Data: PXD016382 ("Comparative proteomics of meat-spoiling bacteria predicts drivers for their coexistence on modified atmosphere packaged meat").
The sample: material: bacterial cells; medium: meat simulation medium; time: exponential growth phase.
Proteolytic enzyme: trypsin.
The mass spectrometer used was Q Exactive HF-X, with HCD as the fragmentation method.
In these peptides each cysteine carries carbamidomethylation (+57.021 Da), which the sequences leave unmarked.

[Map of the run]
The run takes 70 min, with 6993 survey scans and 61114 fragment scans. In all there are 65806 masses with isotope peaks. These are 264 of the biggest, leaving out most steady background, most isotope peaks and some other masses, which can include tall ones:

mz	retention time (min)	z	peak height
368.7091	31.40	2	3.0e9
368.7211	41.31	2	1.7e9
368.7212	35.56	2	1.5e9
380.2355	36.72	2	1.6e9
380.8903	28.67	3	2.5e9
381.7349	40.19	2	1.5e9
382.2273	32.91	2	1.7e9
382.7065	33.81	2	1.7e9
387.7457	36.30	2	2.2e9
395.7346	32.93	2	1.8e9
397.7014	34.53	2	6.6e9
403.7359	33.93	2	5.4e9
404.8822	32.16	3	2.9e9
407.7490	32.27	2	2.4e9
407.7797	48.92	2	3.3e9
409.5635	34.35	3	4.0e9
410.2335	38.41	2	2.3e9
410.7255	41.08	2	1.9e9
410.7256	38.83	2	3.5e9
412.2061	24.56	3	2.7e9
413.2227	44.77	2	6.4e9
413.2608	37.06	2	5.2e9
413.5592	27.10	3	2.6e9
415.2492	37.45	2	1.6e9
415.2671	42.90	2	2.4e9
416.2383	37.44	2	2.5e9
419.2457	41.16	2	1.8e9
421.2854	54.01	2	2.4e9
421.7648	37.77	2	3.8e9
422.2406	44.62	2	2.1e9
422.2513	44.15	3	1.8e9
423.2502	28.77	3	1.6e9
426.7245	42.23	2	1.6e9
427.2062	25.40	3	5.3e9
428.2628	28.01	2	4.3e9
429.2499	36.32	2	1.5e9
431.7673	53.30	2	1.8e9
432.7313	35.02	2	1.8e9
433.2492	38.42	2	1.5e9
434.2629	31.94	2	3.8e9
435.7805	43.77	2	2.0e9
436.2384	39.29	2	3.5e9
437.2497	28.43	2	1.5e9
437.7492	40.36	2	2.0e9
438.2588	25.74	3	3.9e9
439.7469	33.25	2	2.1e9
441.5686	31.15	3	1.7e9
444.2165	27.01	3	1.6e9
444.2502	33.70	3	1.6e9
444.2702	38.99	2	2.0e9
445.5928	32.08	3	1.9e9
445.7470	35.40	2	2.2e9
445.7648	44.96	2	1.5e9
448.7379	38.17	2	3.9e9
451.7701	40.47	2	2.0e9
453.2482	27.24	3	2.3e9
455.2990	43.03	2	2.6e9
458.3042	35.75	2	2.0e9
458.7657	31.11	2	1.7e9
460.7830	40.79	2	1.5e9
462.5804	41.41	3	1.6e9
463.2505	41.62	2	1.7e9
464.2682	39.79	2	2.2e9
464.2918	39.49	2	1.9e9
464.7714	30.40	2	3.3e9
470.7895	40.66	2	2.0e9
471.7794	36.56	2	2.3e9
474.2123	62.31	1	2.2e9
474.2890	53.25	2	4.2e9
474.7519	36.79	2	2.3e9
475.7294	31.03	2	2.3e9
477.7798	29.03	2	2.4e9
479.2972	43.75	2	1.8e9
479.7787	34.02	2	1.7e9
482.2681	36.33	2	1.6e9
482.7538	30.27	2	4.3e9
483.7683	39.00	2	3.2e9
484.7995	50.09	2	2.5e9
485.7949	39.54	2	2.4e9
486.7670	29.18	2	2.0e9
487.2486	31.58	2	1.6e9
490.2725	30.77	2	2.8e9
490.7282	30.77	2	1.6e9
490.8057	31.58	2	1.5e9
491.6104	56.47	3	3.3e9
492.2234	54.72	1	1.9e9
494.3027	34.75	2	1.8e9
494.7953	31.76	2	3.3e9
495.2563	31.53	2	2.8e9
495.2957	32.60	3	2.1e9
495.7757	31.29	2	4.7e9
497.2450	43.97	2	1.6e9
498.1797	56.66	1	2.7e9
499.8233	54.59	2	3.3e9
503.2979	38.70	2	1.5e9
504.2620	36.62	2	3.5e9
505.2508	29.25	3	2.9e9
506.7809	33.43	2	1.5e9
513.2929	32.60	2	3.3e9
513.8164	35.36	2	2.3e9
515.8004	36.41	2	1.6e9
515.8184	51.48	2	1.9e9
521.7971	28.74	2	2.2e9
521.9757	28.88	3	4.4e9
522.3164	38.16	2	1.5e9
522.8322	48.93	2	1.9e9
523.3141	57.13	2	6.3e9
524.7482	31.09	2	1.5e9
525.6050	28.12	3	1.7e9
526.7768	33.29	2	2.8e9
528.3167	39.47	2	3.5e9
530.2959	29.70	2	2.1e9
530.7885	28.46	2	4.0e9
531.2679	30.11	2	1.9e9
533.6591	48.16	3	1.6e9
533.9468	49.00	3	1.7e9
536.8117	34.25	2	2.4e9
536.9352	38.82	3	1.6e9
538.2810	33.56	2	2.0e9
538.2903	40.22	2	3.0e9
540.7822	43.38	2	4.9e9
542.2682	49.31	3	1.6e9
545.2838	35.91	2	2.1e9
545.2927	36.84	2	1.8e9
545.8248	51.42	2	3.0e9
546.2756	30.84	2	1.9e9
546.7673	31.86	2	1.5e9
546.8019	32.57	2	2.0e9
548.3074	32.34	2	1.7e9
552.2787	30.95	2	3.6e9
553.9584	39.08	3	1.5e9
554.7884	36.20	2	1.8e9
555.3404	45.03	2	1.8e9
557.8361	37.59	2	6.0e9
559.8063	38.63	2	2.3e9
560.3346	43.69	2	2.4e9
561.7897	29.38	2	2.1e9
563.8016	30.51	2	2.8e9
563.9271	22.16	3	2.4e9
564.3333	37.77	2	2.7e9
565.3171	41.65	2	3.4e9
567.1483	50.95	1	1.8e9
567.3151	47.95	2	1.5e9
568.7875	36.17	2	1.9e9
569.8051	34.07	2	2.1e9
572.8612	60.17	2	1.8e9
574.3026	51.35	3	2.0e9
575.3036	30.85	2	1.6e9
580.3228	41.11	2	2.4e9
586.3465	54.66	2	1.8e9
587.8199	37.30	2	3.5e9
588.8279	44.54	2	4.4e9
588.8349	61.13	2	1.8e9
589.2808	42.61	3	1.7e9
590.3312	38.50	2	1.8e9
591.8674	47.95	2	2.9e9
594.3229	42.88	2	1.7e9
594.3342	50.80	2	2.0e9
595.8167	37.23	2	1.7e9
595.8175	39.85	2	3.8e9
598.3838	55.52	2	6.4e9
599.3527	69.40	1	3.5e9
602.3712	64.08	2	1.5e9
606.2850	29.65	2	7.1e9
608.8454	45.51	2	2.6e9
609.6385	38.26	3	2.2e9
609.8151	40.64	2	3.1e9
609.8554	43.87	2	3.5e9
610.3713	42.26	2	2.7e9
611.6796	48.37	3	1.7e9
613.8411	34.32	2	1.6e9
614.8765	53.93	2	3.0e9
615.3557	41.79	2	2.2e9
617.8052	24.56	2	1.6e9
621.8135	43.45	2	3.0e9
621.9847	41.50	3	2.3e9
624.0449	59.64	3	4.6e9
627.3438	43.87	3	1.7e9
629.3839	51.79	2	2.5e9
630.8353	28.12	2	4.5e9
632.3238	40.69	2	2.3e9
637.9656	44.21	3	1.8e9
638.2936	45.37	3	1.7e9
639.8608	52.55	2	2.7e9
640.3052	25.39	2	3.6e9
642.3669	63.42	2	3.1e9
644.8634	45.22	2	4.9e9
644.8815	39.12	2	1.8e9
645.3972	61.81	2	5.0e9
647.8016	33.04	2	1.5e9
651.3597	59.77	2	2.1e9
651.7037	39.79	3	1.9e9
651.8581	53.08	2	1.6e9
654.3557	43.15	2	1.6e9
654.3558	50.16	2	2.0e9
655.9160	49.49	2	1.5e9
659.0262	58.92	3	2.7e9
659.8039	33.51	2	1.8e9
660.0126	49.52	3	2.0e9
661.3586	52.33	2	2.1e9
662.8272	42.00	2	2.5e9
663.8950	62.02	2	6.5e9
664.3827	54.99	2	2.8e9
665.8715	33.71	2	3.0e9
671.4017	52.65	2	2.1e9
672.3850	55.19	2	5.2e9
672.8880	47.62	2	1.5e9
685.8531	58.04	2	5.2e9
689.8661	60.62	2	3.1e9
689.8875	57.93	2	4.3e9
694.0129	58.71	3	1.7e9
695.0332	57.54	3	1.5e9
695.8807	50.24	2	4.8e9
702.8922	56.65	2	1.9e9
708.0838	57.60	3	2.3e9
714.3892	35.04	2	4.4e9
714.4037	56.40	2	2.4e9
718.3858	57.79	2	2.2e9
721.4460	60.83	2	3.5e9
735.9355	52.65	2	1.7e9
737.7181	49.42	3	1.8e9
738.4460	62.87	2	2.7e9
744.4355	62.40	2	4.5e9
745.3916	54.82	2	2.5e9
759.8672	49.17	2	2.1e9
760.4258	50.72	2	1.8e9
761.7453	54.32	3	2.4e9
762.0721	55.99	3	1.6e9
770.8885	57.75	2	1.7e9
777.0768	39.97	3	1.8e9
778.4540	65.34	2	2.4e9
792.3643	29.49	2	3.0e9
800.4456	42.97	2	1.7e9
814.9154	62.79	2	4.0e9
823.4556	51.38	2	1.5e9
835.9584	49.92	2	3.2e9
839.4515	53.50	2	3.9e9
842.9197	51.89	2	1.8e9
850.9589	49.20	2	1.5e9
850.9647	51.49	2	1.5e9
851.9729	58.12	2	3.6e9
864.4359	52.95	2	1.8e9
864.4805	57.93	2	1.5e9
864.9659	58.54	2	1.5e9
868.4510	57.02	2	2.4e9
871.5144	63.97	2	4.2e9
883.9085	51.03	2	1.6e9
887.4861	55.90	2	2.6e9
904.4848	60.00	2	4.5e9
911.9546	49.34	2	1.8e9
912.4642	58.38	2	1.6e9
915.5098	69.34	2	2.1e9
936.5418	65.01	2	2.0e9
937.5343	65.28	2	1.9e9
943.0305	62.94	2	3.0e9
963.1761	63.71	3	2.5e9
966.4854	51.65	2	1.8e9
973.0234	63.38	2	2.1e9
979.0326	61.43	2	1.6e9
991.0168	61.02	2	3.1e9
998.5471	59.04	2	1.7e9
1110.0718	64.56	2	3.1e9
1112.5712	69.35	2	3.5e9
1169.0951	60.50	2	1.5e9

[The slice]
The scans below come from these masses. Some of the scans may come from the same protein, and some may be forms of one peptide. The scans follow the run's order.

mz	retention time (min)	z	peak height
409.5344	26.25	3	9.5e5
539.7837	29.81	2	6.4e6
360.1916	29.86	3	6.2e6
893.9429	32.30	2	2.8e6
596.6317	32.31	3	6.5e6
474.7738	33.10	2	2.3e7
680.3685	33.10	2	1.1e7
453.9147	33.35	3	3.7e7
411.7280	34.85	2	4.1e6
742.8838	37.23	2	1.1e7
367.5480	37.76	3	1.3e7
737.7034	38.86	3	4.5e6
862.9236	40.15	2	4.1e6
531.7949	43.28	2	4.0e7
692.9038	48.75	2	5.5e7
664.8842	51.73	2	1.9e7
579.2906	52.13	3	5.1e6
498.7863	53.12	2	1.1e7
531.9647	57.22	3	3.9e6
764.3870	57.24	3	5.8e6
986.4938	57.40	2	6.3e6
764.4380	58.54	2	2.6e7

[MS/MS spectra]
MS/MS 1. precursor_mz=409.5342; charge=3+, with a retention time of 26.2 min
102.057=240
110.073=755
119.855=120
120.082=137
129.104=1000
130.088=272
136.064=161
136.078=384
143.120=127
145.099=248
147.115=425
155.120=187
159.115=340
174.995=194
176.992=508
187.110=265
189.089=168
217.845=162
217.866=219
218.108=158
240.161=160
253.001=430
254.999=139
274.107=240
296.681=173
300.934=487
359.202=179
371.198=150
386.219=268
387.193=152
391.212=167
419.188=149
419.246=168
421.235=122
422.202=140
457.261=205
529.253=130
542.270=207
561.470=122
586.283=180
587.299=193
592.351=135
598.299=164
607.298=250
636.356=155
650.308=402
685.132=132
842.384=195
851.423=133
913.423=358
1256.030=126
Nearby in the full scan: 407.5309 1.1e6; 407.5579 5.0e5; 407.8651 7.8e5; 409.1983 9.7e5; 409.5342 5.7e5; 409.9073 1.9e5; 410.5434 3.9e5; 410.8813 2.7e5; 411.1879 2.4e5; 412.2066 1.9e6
Putative peptide: no reliable match

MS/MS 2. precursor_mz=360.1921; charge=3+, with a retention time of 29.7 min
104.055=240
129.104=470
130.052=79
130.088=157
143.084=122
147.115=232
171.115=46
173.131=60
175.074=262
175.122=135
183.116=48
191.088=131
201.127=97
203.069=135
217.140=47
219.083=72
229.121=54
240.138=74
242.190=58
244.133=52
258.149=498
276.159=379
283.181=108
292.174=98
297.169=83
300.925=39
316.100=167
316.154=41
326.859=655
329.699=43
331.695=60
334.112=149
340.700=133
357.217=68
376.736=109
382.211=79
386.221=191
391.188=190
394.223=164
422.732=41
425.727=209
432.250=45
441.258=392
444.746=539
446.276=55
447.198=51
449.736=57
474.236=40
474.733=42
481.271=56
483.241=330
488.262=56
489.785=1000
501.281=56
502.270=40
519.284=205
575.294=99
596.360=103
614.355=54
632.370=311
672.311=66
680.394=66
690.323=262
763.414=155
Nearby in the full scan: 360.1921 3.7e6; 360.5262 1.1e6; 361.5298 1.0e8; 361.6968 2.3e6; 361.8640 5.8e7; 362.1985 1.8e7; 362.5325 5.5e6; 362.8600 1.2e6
Putative peptide: IDSMLKDEK
Assignment confidence: 0.99
Protein: Penicillin-binding protein (CKN69_08485, A0A7Z8CY58)
Marked peaks: 104.055 M immonium, 129.104 y1-H2O, 130.088 y1-NH3, 147.115 y1, 201.127 a2, 229.121 b2, 258.149 y2-H2O, 276.159 y2, 316.100 DSM-H2O internal, 316.154 b3, 334.112 DSM internal, 357.217 LKD internal, 382.211 y6^2, 391.188 y3, 425.727 y7^2, 447.198 b4, 474.236 y8-H2O^2, 474.733 y8-H2O^2+i, 483.241 y8^2, 488.262 MLKD internal, 519.284 y4, 614.355 y5-H2O, 632.370 y5, 763.414 y6

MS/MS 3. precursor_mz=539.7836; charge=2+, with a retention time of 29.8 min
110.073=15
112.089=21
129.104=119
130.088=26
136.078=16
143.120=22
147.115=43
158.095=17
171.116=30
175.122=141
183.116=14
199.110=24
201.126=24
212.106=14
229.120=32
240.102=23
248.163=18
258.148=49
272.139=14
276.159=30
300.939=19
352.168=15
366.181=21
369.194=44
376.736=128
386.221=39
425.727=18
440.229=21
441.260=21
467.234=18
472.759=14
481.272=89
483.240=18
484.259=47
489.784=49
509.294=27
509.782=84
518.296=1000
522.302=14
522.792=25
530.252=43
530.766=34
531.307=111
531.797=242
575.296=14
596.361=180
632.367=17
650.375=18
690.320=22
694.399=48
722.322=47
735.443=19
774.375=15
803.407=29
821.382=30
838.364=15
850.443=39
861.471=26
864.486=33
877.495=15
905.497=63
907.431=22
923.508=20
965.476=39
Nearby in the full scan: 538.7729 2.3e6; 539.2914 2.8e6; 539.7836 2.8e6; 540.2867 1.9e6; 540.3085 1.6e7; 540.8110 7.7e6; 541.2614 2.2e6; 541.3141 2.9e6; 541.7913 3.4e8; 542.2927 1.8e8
The same neutral mass as scan 2, at another charge and at about the same time. Recurring here: that scan's b2, y1, y2, y5, y7^2 and y8^2.
Putative peptide: IDSMLKDEK
Assignment confidence: 0.90
Protein: Penicillin-binding protein (CKN69_08485, A0A7Z8CY58)
Marked peaks: 129.104 y1-H2O, 130.088 y1-NH3, 147.115 y1, 201.126 a2, 229.120 b2, 258.148 y2-H2O, 276.159 y2, 425.727 y7^2, 483.240 y8^2, 632.367 y5, 803.407 b7, 850.443 y7, 965.476 y8

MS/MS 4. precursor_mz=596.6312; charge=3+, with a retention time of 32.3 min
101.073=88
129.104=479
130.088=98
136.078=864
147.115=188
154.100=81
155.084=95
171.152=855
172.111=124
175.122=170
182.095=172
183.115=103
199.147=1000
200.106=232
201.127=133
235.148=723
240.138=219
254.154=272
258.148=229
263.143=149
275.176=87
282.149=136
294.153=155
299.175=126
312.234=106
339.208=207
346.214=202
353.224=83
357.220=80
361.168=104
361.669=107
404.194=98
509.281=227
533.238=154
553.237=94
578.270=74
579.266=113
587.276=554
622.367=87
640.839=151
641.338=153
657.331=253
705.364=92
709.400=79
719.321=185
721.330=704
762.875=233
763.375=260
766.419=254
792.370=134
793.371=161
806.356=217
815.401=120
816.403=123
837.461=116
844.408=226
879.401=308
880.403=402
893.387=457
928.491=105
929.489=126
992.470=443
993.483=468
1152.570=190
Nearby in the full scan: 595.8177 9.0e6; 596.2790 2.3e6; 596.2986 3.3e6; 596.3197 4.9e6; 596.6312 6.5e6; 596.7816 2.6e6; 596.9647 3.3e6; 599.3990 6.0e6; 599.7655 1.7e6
Putative peptide: VYDEKGEEAGSLYAQK via the M+1 peak
Assignment confidence: 0.99
Protein: Penicillin-binding protein (CKN69_08485, A0A7Z8CY58)
Marked peaks: 101.073 Q immonium, 129.104 y1-H2O, 130.088 y1-NH3, 136.078 Y immonium, 147.115 y1, 235.148 a2, 258.148 y2-NH3, 263.143 b2, 275.176 y2, 346.214 y3, 509.281 y4, 622.367 y5, 640.839 y12^2, 641.338 y12^2+i, 705.364 y13^2, 709.400 y6, 762.875 y14^2, 763.375 y14^2+i, 766.419 y7, 837.461 y8, 844.408 y15^2, 1152.570 y11

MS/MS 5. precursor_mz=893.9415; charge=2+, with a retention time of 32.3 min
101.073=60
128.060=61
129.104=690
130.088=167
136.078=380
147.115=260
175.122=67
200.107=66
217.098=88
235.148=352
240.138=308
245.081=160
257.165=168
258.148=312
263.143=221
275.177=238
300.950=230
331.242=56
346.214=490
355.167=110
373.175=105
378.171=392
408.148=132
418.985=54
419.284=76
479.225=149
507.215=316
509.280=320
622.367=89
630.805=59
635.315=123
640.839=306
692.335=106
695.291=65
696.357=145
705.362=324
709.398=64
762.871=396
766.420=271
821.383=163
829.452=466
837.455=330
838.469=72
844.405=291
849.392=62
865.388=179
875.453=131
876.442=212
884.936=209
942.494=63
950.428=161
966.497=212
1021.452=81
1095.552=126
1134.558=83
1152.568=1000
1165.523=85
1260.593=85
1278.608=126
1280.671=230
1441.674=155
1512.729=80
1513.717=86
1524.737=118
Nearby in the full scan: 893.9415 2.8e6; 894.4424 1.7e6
Putative peptide: VYDEKGEEAGSLYAQK
Assignment confidence: 0.99
Protein: Penicillin-binding protein (CKN69_08485, A0A7Z8CY58)
Marked peaks: 101.073 Q immonium, 129.104 y1-H2O, 130.088 y1-NH3, 136.078 Y immonium, 147.115 y1, 200.107 AQ internal, 235.148 a2, 245.081 DE internal, 257.165 y2-H2O, 258.148 y2-NH3, 263.143 b2, 275.177 y2, 346.214 y3, 355.167 DEK-H2O internal, 373.175 DEK internal, 378.171 b3, 408.148 YDE internal, 507.215 b4, 509.280 y4, 622.367 y5, 630.805 b12-H2O^2, 635.315 b5, 640.839 y12^2, 692.335 b6, 696.357 y13-H2O^2, 705.362 y13^2, 709.398 y6, 762.871 y14^2, 766.420 y7, 821.383 b7, 837.455 y8, 844.405 y15^2, 884.936 p-H2O^2, 950.428 b8, 966.497 y9, 1021.452 b9, 1095.552 y10, 1134.558 y11-H2O, 1152.568 y11, 1165.523 b11, 1260.593 b12-H2O, 1278.608 b12, 1280.671 y12, 1441.674 b13, 1512.729 b14, 1524.737 y14

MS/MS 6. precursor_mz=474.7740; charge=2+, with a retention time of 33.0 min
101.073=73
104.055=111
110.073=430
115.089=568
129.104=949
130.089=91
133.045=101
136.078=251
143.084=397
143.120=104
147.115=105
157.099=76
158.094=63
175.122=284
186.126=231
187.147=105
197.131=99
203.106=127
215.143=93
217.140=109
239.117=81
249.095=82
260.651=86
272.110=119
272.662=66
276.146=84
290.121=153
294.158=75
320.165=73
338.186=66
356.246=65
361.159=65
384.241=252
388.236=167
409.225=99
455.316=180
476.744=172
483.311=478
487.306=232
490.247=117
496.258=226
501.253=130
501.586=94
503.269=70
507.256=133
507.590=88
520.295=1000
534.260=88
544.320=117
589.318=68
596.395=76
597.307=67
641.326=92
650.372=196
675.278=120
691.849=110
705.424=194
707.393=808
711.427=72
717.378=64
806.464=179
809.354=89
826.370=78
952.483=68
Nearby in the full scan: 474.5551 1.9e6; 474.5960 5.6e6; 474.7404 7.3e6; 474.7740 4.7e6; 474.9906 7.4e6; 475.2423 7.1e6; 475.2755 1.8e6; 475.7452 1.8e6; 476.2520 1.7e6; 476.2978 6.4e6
Putative peptide: AAVGYVVNR
Assignment confidence: 0.99
Protein: Penicillin-binding protein (CKN69_08485, A0A7Z8CY58)
Marked peaks: 115.089 a2, 136.078 Y immonium, 143.084 b2, 158.094 y1-NH3, 175.122 y1, 320.165 VGY internal, 388.236 y3, 487.306 y4, 650.372 y5, 707.393 y6, 806.464 y7

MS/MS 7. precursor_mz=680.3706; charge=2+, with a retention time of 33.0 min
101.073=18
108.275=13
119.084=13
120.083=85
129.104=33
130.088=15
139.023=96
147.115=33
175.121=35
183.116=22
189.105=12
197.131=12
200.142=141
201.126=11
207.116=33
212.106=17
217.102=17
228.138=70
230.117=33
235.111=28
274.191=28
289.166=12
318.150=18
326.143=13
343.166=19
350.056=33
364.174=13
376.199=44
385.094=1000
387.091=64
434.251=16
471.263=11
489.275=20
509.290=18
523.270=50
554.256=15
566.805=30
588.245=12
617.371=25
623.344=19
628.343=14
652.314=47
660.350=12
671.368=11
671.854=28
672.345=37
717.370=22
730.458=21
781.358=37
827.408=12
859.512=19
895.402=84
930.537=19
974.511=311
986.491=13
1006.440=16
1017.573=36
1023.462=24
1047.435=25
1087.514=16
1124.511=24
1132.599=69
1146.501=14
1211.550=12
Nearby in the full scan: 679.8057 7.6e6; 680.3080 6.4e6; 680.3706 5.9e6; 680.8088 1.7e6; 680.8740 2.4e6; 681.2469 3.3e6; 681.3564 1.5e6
Putative peptide: NLDSAEIKDQVK
Assignment confidence: 0.99
Protein: AI-2E family transporter (MX635_03545, A0AAW8R9A3)
Marked peaks: 101.073 Q immonium, 129.104 y1-H2O, 130.088 y1-NH3, 147.115 y1, 200.142 a2, 228.138 b2, 326.143 b3-NH3, 343.166 b3, 471.263 y4-H2O, 489.275 y4, 509.290 y9^2, 566.805 y10^2, 617.371 y5, 623.344 y11^2, 671.368 p-H2O^2, 671.854 p-NH3^2, 730.458 y6, 930.537 y8, 986.491 b9, 1017.573 y9, 1132.599 y10
Likely interfering peptide: FSTQNEEFSNR [z=2] - 175.121 y1, 235.111 b2, 289.166 y2, 376.199 y3, 523.270 y4, 652.314 y5, 781.358 y6, 895.402 y7, 1023.462 y8, 1124.511 y9, 1211.550 y10

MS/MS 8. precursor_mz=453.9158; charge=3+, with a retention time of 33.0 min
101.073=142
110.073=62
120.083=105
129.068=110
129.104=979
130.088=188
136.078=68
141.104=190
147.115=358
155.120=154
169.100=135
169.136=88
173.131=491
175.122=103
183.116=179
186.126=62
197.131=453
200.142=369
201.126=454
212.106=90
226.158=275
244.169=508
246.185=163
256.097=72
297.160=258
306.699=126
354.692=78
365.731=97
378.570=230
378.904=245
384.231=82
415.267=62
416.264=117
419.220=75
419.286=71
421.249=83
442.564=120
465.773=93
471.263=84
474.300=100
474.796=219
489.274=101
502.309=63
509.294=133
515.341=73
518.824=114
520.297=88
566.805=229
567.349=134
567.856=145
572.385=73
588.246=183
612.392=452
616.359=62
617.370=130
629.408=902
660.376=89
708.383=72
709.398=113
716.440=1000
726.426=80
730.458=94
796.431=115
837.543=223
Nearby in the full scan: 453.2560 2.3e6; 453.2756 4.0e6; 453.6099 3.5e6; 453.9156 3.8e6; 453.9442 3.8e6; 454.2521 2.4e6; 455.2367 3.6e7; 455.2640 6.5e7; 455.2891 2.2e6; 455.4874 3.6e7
The same neutral mass as scan 7, in a different charge state and at about the same time. The peaks in common include that scan's y1, y4, y5, y6, y9^2 and y10^2.
Putative peptide: NLDSAEIKDQVK
Assignment confidence: 0.99
Protein: AI-2E family transporter (MX635_03545, A0AAW8R9A3)
Marked peaks: 101.073 Q immonium, 129.104 y1-H2O, 130.088 y1-NH3, 147.115 y1, 200.142 a2, 246.185 y2, 365.731 y6^2, 421.249 y7-H2O^2, 465.773 y8^2, 471.263 y4-H2O, 489.274 y4, 509.294 y9^2, 566.805 y10^2, 617.370 y5, 730.458 y6

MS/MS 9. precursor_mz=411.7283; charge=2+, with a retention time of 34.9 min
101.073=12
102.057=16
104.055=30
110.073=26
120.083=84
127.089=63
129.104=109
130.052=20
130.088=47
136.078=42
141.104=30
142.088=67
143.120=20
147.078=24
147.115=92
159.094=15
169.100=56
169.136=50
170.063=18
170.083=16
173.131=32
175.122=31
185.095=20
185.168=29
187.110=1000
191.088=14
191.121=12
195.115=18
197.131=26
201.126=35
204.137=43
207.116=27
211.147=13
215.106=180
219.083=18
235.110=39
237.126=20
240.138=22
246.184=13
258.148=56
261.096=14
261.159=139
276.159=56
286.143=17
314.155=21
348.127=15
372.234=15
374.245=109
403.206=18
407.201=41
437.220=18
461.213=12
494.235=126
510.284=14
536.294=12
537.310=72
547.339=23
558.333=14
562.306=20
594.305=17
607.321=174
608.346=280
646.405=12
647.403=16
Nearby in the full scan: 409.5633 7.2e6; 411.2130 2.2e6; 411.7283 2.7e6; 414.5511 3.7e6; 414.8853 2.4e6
Putative peptide: DVAYLGGK
Assignment confidence: 0.99
Protein: AI-2E family transporter (MX635_03545, A0AAW8R9A3)
Marked peaks: 129.104 y1-H2O, 130.088 y1-NH3, 136.078 Y immonium, 147.115 y1, 187.110 a2, 204.137 y2, 207.116 AY-CO internal, 215.106 b2, 235.110 AY internal, 258.148 a3, 261.159 y3, 286.143 b3, 374.245 y4, 537.310 y5, 608.346 y6

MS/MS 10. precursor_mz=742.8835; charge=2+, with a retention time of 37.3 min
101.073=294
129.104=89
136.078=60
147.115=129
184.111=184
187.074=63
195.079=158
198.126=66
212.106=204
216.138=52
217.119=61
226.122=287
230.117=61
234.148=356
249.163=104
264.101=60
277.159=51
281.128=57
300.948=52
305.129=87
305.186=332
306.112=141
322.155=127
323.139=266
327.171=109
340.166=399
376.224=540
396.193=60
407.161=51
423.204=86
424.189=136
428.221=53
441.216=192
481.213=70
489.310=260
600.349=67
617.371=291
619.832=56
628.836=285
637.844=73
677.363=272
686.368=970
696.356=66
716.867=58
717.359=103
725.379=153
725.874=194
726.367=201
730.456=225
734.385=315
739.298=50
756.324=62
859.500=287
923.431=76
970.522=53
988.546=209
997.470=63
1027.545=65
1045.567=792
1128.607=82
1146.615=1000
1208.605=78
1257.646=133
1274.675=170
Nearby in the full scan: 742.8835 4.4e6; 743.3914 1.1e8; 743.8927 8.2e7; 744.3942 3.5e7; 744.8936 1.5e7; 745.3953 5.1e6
Putative peptide: IYTALNQDYQQK
Assignment confidence: 0.90
Protein: Penicillin-binding protein (CKN69_08485, A0A7Z8CY58)
Marked peaks: 136.078 Y immonium, 147.115 y1, 249.163 a2, 277.159 b2, 396.193 y6-H2O^2, 923.431 y7, 1208.605 y10

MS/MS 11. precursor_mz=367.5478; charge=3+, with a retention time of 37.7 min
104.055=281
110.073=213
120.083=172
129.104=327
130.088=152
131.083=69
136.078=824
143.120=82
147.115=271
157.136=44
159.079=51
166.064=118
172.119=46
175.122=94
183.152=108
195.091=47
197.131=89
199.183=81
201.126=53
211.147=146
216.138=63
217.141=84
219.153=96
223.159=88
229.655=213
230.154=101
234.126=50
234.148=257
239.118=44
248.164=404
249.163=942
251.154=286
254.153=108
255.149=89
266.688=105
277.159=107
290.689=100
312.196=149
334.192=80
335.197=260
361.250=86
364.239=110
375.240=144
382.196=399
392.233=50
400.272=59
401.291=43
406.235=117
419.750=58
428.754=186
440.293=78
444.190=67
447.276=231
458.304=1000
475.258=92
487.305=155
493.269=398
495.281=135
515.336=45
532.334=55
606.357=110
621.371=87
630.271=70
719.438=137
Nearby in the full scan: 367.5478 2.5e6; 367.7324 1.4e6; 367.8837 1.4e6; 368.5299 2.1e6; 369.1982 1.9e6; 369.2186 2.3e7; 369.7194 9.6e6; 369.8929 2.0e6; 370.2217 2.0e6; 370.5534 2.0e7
Putative peptide: MIHLISATSK
Assignment confidence: 0.99
Protein: GNAT family N-acetyltransferase (MX635_02300, A0AAW8R5Z5)
Marked peaks: 104.055 M immonium, 110.073 H immonium, 129.104 y1-H2O, 130.088 y1-NH3, 147.115 y1, 216.138 y2-H2O, 217.141 a2, 234.148 y2, 335.197 y3, 364.239 IHL internal, 382.196 b3, 406.235 y4, 419.750 y8-H2O^2, 428.754 y8^2, 475.258 y5-H2O, 493.269 y5, 495.281 b4, 606.357 y6, 719.438 y7

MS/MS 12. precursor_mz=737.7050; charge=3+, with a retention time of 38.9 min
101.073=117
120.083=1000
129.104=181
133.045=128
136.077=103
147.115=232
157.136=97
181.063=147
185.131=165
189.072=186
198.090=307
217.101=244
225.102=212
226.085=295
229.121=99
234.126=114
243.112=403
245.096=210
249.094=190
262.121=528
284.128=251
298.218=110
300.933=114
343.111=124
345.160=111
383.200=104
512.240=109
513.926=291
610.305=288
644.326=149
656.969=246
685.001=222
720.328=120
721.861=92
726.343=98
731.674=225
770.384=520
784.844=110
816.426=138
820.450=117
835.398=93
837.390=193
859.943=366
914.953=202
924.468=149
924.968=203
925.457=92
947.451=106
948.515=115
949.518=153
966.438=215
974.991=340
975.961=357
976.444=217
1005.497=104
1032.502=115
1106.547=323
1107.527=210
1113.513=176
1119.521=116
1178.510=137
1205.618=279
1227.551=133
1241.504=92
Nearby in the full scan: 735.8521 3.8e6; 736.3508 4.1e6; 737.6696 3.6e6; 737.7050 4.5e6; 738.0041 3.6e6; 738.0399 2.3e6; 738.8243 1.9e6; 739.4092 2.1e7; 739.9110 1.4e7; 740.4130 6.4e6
Putative peptide: FNTESAQNIVTEENKGSVDK via the M+1 peak
Assignment confidence: 0.90
Protein: Penicillin-binding protein (CKN69_08485, A0A7Z8CY58)
Marked peaks: 101.073 Q immonium, 120.083 F immonium, 129.104 y1-H2O, 147.115 y1, 234.126 a2, 245.096 b2-NH3, 262.121 b2, 345.160 b3-H2O, 816.426 y15^2, 859.943 y16^2, 924.468 y17^2, 924.968 y17^2+i, 974.991 y18^2, 1005.497 y9, 1032.502 b19^2, 1106.547 y10, 1205.618 y11

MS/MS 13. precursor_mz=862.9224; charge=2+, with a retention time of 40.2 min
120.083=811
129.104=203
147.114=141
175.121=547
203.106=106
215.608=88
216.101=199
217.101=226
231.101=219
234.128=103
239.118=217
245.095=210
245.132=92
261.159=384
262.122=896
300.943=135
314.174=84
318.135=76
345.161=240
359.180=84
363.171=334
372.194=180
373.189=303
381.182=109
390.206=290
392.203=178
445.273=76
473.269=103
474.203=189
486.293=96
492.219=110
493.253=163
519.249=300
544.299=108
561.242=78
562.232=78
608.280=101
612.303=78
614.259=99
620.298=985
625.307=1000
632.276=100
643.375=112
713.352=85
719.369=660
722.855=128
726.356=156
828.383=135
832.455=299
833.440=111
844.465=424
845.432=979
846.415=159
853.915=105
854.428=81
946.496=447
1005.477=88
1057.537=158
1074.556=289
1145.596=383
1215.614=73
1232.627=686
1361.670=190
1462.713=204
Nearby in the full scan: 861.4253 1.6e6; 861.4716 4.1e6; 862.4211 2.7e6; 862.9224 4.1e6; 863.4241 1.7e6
Putative peptide: FNTESAQNIVTEENK via the M+1 peak
Assignment confidence: 0.99
Protein: Penicillin-binding protein (CKN69_08485, A0A7Z8CY58)
Marked peaks: 120.083 F immonium, 129.104 y1-H2O, 147.114 y1, 203.106 TE-CO internal, 216.101 NT internal, 231.101 TE internal, 234.128 a2, 245.095 b2-NH3, 261.159 y2, 262.122 b2, 318.135 TES internal, 345.161 b3-H2O, 363.171 b3, 372.194 y3-H2O, 390.206 y3, 474.203 b4-H2O, 492.219 b4, 519.249 y4, 561.242 b5-H2O, 620.298 y5, 632.276 b6-H2O, 719.369 y6, 722.855 y13-H2O^2, 832.455 y7, 853.915 p-NH3^2, 946.496 y8, 1005.477 b9, 1057.537 y9-NH3, 1074.556 y9, 1145.596 y10, 1232.627 y11, 1361.670 y12, 1462.713 y13

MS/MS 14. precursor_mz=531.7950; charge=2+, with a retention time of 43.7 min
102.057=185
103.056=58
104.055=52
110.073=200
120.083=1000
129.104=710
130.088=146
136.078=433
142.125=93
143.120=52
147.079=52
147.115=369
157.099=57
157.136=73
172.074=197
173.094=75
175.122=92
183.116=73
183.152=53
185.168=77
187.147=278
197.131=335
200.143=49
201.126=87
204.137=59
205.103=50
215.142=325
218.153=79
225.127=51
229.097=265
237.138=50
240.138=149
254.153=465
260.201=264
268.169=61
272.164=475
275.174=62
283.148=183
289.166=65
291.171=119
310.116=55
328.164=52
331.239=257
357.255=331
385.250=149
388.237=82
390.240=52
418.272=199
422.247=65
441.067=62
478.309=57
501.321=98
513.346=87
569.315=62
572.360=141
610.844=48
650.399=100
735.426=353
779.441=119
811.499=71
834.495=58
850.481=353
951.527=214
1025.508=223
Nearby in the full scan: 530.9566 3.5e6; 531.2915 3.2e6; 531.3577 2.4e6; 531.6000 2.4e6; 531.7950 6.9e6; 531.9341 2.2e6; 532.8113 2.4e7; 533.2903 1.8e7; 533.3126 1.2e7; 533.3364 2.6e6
Putative peptide: NGGVYALVGGR
Assignment confidence: 0.99
Protein: Penicillin-binding protein (CKN69_08485, A0A7Z8CY58)
Marked peaks: 136.078 Y immonium, 172.074 b2, 175.122 y1, 229.097 b3, 289.166 y3, 328.164 b4, 388.237 y4, 501.321 y5, 572.360 y6, 735.426 y7, 834.495 y8

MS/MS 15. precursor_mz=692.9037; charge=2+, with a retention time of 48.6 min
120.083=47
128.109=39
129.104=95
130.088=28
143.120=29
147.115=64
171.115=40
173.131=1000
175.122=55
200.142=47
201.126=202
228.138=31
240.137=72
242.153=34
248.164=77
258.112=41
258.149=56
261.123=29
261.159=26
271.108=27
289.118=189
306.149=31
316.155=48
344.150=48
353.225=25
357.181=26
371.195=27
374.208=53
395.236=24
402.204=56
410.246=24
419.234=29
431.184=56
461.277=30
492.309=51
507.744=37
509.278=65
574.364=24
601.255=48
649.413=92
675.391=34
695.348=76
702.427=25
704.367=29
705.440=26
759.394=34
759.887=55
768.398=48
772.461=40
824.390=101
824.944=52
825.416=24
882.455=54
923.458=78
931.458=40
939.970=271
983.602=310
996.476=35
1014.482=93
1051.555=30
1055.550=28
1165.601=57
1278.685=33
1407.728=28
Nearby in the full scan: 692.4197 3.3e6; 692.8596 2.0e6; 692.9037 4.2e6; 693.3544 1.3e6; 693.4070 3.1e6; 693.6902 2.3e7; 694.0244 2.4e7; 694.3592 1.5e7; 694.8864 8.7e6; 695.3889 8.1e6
Putative peptide: SSNLPAIQLTVNK
Assignment confidence: 0.99
Protein: GNAT family N-acetyltransferase (MX635_02300, A0AAW8R5Z5)
Marked peaks: 129.104 y1-H2O, 130.088 y1-NH3, 147.115 y1, 261.123 a3, 261.159 y2, 271.108 b3-H2O, 289.118 b3, 374.208 a4, 402.204 b4, 461.277 y4, 492.309 y9^2, 574.364 y5, 702.427 y6, 983.602 y9
Likely interfering peptide: SIDDIQELNKVEADNFTK [z=3] - 201.126 b2, 248.164 y2, 316.155 b3, 395.236 y3, 431.184 b4, 509.278 y4, 695.348 y6, 824.390 y7, 923.458 y8, 1051.555 y9, 1165.601 y10, 1278.685 y11, 1407.728 y12

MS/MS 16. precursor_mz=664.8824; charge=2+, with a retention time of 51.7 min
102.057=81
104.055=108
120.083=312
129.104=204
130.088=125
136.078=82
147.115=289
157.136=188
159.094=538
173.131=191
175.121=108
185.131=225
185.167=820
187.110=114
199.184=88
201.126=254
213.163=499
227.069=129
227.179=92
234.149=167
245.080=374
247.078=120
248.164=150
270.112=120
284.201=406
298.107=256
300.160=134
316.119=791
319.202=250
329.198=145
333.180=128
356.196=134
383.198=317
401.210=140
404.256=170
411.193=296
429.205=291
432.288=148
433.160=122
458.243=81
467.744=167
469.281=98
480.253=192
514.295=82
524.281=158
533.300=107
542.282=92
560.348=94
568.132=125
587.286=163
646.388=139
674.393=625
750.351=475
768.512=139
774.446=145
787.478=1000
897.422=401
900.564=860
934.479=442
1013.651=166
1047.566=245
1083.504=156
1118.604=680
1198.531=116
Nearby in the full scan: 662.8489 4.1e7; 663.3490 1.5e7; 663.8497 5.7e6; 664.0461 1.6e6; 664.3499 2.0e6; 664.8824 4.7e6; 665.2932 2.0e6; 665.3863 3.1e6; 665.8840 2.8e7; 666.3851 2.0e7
Putative peptide: EDALLLNQLATK
Assignment confidence: 0.99
Protein: GNAT family N-acetyltransferase (MX635_02300, A0AAW8R5Z5)
Marked peaks: 102.057 a1, 129.104 y1-H2O, 130.088 y1-NH3, 147.115 y1, 227.069 b2-H2O, 245.080 b2, 248.164 y2, 298.107 b3-H2O, 300.160 DAL internal, 316.119 b3, 319.202 y3, 356.196 LNQ internal, 401.210 a4, 411.193 b4-H2O, 429.205 b4, 432.288 y4, 469.281 LLNQ internal, 524.281 b5-H2O, 560.348 y5, 674.393 y6, 787.478 y7, 900.564 y8, 1013.651 y9

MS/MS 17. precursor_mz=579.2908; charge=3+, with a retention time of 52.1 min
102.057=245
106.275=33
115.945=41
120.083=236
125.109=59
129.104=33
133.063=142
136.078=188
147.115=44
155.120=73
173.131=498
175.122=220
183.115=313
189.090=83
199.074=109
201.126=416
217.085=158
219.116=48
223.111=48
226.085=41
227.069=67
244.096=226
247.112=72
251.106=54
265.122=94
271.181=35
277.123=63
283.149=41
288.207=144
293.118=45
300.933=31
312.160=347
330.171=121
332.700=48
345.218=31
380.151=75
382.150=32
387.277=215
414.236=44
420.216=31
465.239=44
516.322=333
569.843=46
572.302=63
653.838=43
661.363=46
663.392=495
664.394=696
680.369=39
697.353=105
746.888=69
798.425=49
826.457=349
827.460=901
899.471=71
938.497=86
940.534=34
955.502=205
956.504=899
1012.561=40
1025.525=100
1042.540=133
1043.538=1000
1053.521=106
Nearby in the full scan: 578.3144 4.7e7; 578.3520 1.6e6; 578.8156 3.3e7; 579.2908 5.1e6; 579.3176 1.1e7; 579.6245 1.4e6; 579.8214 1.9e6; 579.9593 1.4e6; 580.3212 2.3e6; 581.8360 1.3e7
Putative peptide: DQVSYMLTHLQSADK
Assignment confidence: 0.90
Protein: GNAT family N-acetyltransferase (MX635_02300, A0AAW8R5Z5)
Marked peaks: 129.104 y1-H2O, 136.078 Y immonium, 147.115 y1, 226.085 b2-H2O, 227.069 b2-NH3, 244.096 b2, 420.216 y4, 465.239 y12^3, 572.302 y10^2, 653.838 y11^2, 661.363 y6, 697.353 y12^2, 746.888 y13^2, 798.425 y7, 899.471 y8, 1012.561 y9

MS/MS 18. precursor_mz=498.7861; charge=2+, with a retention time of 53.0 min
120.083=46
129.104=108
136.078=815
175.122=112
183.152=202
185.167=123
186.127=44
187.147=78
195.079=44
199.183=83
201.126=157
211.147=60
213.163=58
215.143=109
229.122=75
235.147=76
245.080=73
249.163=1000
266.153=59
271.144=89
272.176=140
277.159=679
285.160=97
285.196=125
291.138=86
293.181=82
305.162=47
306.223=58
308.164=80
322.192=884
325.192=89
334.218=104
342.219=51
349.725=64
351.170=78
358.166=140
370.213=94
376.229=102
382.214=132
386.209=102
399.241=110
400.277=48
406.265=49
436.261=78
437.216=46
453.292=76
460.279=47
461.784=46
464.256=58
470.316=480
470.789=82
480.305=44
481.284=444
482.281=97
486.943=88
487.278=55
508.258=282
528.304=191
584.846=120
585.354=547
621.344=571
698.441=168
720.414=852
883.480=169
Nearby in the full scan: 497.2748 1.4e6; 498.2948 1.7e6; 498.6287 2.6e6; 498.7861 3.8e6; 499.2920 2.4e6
Putative peptide: LYVLADFR
Assignment confidence: 0.99
Protein: GNAT family N-acetyltransferase (MX635_02300, A0AAW8R5Z5)
Marked peaks: 120.083 F immonium, 136.078 Y immonium, 175.122 y1, 185.167 VL-CO internal, 213.163 VL internal, 249.163 a2, 277.159 b2, 305.162 y2-NH3, 322.192 y2, 376.229 b3, 437.216 y3, 508.258 y4, 621.344 y5, 720.414 y6, 883.480 y7

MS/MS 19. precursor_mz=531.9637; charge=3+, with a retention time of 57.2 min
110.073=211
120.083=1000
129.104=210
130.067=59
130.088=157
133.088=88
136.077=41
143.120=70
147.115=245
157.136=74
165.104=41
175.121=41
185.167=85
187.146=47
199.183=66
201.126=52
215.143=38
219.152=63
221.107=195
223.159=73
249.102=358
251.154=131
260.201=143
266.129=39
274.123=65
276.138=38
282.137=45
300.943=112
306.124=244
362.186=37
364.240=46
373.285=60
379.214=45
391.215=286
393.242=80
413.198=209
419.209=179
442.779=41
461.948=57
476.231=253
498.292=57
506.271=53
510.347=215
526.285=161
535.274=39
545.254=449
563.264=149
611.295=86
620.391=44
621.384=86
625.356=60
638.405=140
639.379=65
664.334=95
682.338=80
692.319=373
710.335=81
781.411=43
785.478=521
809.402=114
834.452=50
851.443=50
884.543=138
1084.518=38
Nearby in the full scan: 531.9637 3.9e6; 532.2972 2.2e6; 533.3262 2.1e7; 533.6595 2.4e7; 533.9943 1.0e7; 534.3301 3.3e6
Putative peptide: [-17.0265]-QHGIGSFVFQHILK
Assignment confidence: 0.99
Protein: GNAT family N-acetyltransferase (MX635_02300, A0AAW8R5Z5)
Marked peaks: 110.073 H immonium, 120.083 F immonium, 129.104 y1-H2O, 130.088 y1-NH3, 147.115 y1, 187.146 y3^2, 221.107 a2, 223.159 HI-CO internal, 249.102 b2, 251.154 HI internal, 260.201 y2, 266.129 QH internal, 276.138 FQ internal, 282.137 b6^2, 306.124 b3, 364.240 HIL internal, 373.285 y3, 379.214 QHI internal, 391.215 a4, 393.242 y6^2, 413.198 FQH internal, 419.209 b4, 442.779 y7^2, 476.231 b5, 510.347 y4, 526.285 p-NH3^3, 545.254 b6-H2O, 563.264 b6, 611.295 b11^2, 621.384 y5-NH3, 638.405 y5, 682.338 a7, 692.319 b7-H2O, 710.335 b7, 781.411 a8, 785.478 y6, 809.402 b8, 884.543 y7

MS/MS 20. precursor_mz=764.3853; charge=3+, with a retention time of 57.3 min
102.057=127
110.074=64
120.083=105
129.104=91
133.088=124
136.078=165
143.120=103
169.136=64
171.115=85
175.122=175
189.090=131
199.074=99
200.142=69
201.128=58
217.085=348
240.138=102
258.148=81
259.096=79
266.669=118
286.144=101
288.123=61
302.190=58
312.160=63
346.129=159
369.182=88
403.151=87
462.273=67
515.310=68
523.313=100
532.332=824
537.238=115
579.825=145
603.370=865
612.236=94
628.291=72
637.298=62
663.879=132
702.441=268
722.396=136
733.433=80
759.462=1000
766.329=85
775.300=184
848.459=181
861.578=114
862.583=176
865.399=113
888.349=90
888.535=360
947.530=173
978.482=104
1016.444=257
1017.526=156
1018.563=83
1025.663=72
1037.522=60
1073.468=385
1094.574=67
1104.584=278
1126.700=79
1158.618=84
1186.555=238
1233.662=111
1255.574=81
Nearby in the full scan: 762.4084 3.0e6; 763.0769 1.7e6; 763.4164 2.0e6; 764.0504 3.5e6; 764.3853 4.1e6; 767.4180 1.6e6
Putative peptide: TDEEHYLQGLSEEGVAPLFR via the M+1 peak
Assignment confidence: 0.99
Protein: Penicillin-binding protein (CKN69_08485, A0A7Z8CY58)
Marked peaks: 102.057 E immonium, 110.074 H immonium, 120.083 F immonium, 136.078 Y immonium, 143.120 GL-CO internal, 171.115 GL internal, 175.122 y1, 189.090 a2, 199.074 b2-H2O, 201.128 LS internal, 217.085 b2, 240.138 GLS-H2O internal, 258.148 GLS internal, 259.096 EE internal, 266.669 y4^2, 286.144 EGV internal, 302.190 y5^2, 346.129 b3, 403.151 SEEG internal, 515.310 y4-NH3, 532.332 y4, 537.238 b9^2, 603.370 y5, 612.236 b5, 628.291 b11-H2O^2, 637.298 b11^2, 702.441 y6, 759.462 y7, 775.300 b6, 1016.444 b8, 1037.522 y18^2, 1073.468 b9, 1104.584 y10, 1186.555 b10, 1255.574 b11-H2O

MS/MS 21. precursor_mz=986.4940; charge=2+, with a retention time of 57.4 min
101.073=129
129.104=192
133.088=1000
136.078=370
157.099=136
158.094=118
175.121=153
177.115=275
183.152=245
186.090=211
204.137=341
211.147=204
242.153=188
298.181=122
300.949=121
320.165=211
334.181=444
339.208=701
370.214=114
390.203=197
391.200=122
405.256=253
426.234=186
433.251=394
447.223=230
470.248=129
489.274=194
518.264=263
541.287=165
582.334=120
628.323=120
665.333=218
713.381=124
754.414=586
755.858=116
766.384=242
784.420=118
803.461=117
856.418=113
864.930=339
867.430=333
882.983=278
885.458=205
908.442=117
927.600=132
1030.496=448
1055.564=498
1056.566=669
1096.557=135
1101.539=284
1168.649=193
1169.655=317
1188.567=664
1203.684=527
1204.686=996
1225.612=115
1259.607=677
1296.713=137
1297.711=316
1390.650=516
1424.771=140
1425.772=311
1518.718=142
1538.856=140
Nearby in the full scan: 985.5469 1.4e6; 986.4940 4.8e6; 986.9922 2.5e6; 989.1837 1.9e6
Putative peptide: GVSPLQMASAYTTFANEGK
Assignment confidence: 0.99
Protein: Penicillin-binding protein (CKN69_08485, A0A7Z8CY58)
Marked peaks: 101.073 Q immonium, 129.104 a2, 136.078 Y immonium, 157.099 b2, 204.137 y2, 298.181 SPL internal, 320.165 TFA internal, 339.208 PLQ internal, 447.223 y4, 470.248 PLQM internal, 518.264 y5, 541.287 PLQMA internal, 582.334 b6, 628.323 PLQMAS internal, 665.333 y6, 713.381 b7, 766.384 y7, 784.420 b8, 856.418 y16-NH3^2, 864.930 y16^2, 867.430 y8, 908.442 y17^2, 1030.496 y9, 1101.539 y10, 1188.567 y11, 1259.607 y12, 1390.650 y13, 1518.718 y14

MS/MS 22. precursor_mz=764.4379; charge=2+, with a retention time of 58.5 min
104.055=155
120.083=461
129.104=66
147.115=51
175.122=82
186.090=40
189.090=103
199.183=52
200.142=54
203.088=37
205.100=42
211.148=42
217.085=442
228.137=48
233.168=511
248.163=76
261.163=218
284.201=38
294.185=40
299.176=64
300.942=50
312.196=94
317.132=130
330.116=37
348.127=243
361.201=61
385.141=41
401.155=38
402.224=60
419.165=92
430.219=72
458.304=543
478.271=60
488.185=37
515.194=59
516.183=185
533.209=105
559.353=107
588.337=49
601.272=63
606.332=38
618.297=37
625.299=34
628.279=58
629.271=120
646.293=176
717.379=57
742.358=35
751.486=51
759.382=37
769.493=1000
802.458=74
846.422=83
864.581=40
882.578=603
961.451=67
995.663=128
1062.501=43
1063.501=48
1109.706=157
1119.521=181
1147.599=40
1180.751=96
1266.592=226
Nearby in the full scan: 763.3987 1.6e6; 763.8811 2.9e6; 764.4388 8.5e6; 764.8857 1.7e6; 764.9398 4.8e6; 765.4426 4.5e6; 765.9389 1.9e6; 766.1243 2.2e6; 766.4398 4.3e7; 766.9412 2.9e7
Putative peptide: SEMANILPLTPLTK
Assignment confidence: 0.99
Protein: Penicillin-binding protein (CKN69_08485, A0A7Z8CY58)
Marked peaks: 104.055 M immonium, 129.104 y1-H2O, 147.115 y1, 186.090 AN internal, 189.090 a2, 200.142 NI-CO internal, 203.088 MA internal, 211.148 LP internal, 217.085 b2, 228.137 NI internal, 248.163 y2, 294.185 PLT-H2O internal, 299.176 ANI internal, 312.196 PLT internal, 317.132 MAN internal, 330.116 b3-H2O, 348.127 b3, 401.155 b4-H2O, 419.165 b4, 430.219 MANI internal, 458.304 y4, 515.194 b5-H2O, 516.183 b5-NH3, 533.209 b5, 559.353 y5, 618.297 a6, 628.279 b6-H2O, 629.271 b6-NH3, 646.293 b6, 742.358 b7-NH3, 751.486 y7-H2O, 759.382 b7, 769.493 y7, 882.578 y8, 995.663 y9, 1109.706 y10, 1180.751 y11
Likely interfering peptide: FIFGTDEENLWR [z=2] - 175.122 y1, 261.163 b2, 361.201 y2, 588.337 y4, 717.379 y5, 846.422 y6, 961.451 y7, 1062.501 y8, 1119.521 y9, 1266.592 y10

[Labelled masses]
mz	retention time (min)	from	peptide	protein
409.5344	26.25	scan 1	unknown	-
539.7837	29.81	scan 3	IDSMLKDEK	Penicillin-binding protein (A0A7Z8CY58)
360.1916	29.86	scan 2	IDSMLKDEK	Penicillin-binding protein (A0A7Z8CY58)
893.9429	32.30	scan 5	VYDEKGEEAGSLYAQK	Penicillin-binding protein (A0A7Z8CY58)
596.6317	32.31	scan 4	VYDEKGEEAGSLYAQK via the M+1 peak	Penicillin-binding protein (A0A7Z8CY58)
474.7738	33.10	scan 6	AAVGYVVNR	Penicillin-binding protein (A0A7Z8CY58)
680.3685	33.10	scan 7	NLDSAEIKDQVK	AI-2E family transporter (A0AAW8R9A3)
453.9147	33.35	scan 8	NLDSAEIKDQVK	AI-2E family transporter (A0AAW8R9A3)
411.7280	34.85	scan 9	DVAYLGGK	AI-2E family transporter (A0AAW8R9A3)
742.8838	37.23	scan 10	IYTALNQDYQQK	Penicillin-binding protein (A0A7Z8CY58)
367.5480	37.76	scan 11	MIHLISATSK	GNAT family N-acetyltransferase (A0AAW8R5Z5)
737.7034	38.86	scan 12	FNTESAQNIVTEENKGSVDK via the M+1 peak	Penicillin-binding protein (A0A7Z8CY58)
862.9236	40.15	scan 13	FNTESAQNIVTEENK via the M+1 peak	Penicillin-binding protein (A0A7Z8CY58)
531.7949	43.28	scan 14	NGGVYALVGGR	Penicillin-binding protein (A0A7Z8CY58)
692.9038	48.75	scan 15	SSNLPAIQLTVNK	GNAT family N-acetyltransferase (A0AAW8R5Z5)
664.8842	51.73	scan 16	EDALLLNQLATK	GNAT family N-acetyltransferase (A0AAW8R5Z5)
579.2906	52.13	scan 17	DQVSYMLTHLQSADK	GNAT family N-acetyltransferase (A0AAW8R5Z5)
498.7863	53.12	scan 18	LYVLADFR	GNAT family N-acetyltransferase (A0AAW8R5Z5)
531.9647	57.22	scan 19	[-17.0265]-QHGIGSFVFQHILK	GNAT family N-acetyltransferase (A0AAW8R5Z5)
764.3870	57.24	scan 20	TDEEHYLQGLSEEGVAPLFR via the M+1 peak	Penicillin-binding protein (A0A7Z8CY58)
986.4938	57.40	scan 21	GVSPLQMASAYTTFANEGK	Penicillin-binding protein (A0A7Z8CY58)
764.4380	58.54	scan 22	SEMANILPLTPLTK	Penicillin-binding protein (A0A7Z8CY58)

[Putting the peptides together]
- Scans 2, 3, 4, 5, 6, 10, 12, 13, 14, 20, 21 and 22: 10 peptides of Penicillin-binding protein (CKN69_08485, A0A7Z8CY58). These scans cover residues 82-97, 136-144, 324-335, 366-376, 414-422, 497-515 and 616-669 of its 708 residues.
- Scans 7, 8 and 9: 2 peptides of AI-2E family transporter (MX635_03545, A0AAW8R9A3). These scans cover residues 118-129 and 184-191 of its 342 residues.
- Scans 11, 15, 16, 17, 18 and 19: 6 peptides of GNAT family N-acetyltransferase (MX635_02300, A0AAW8R5Z5). These scans cover residues 1-22, 35-49, 92-113 and 117-129 of its 169 residues.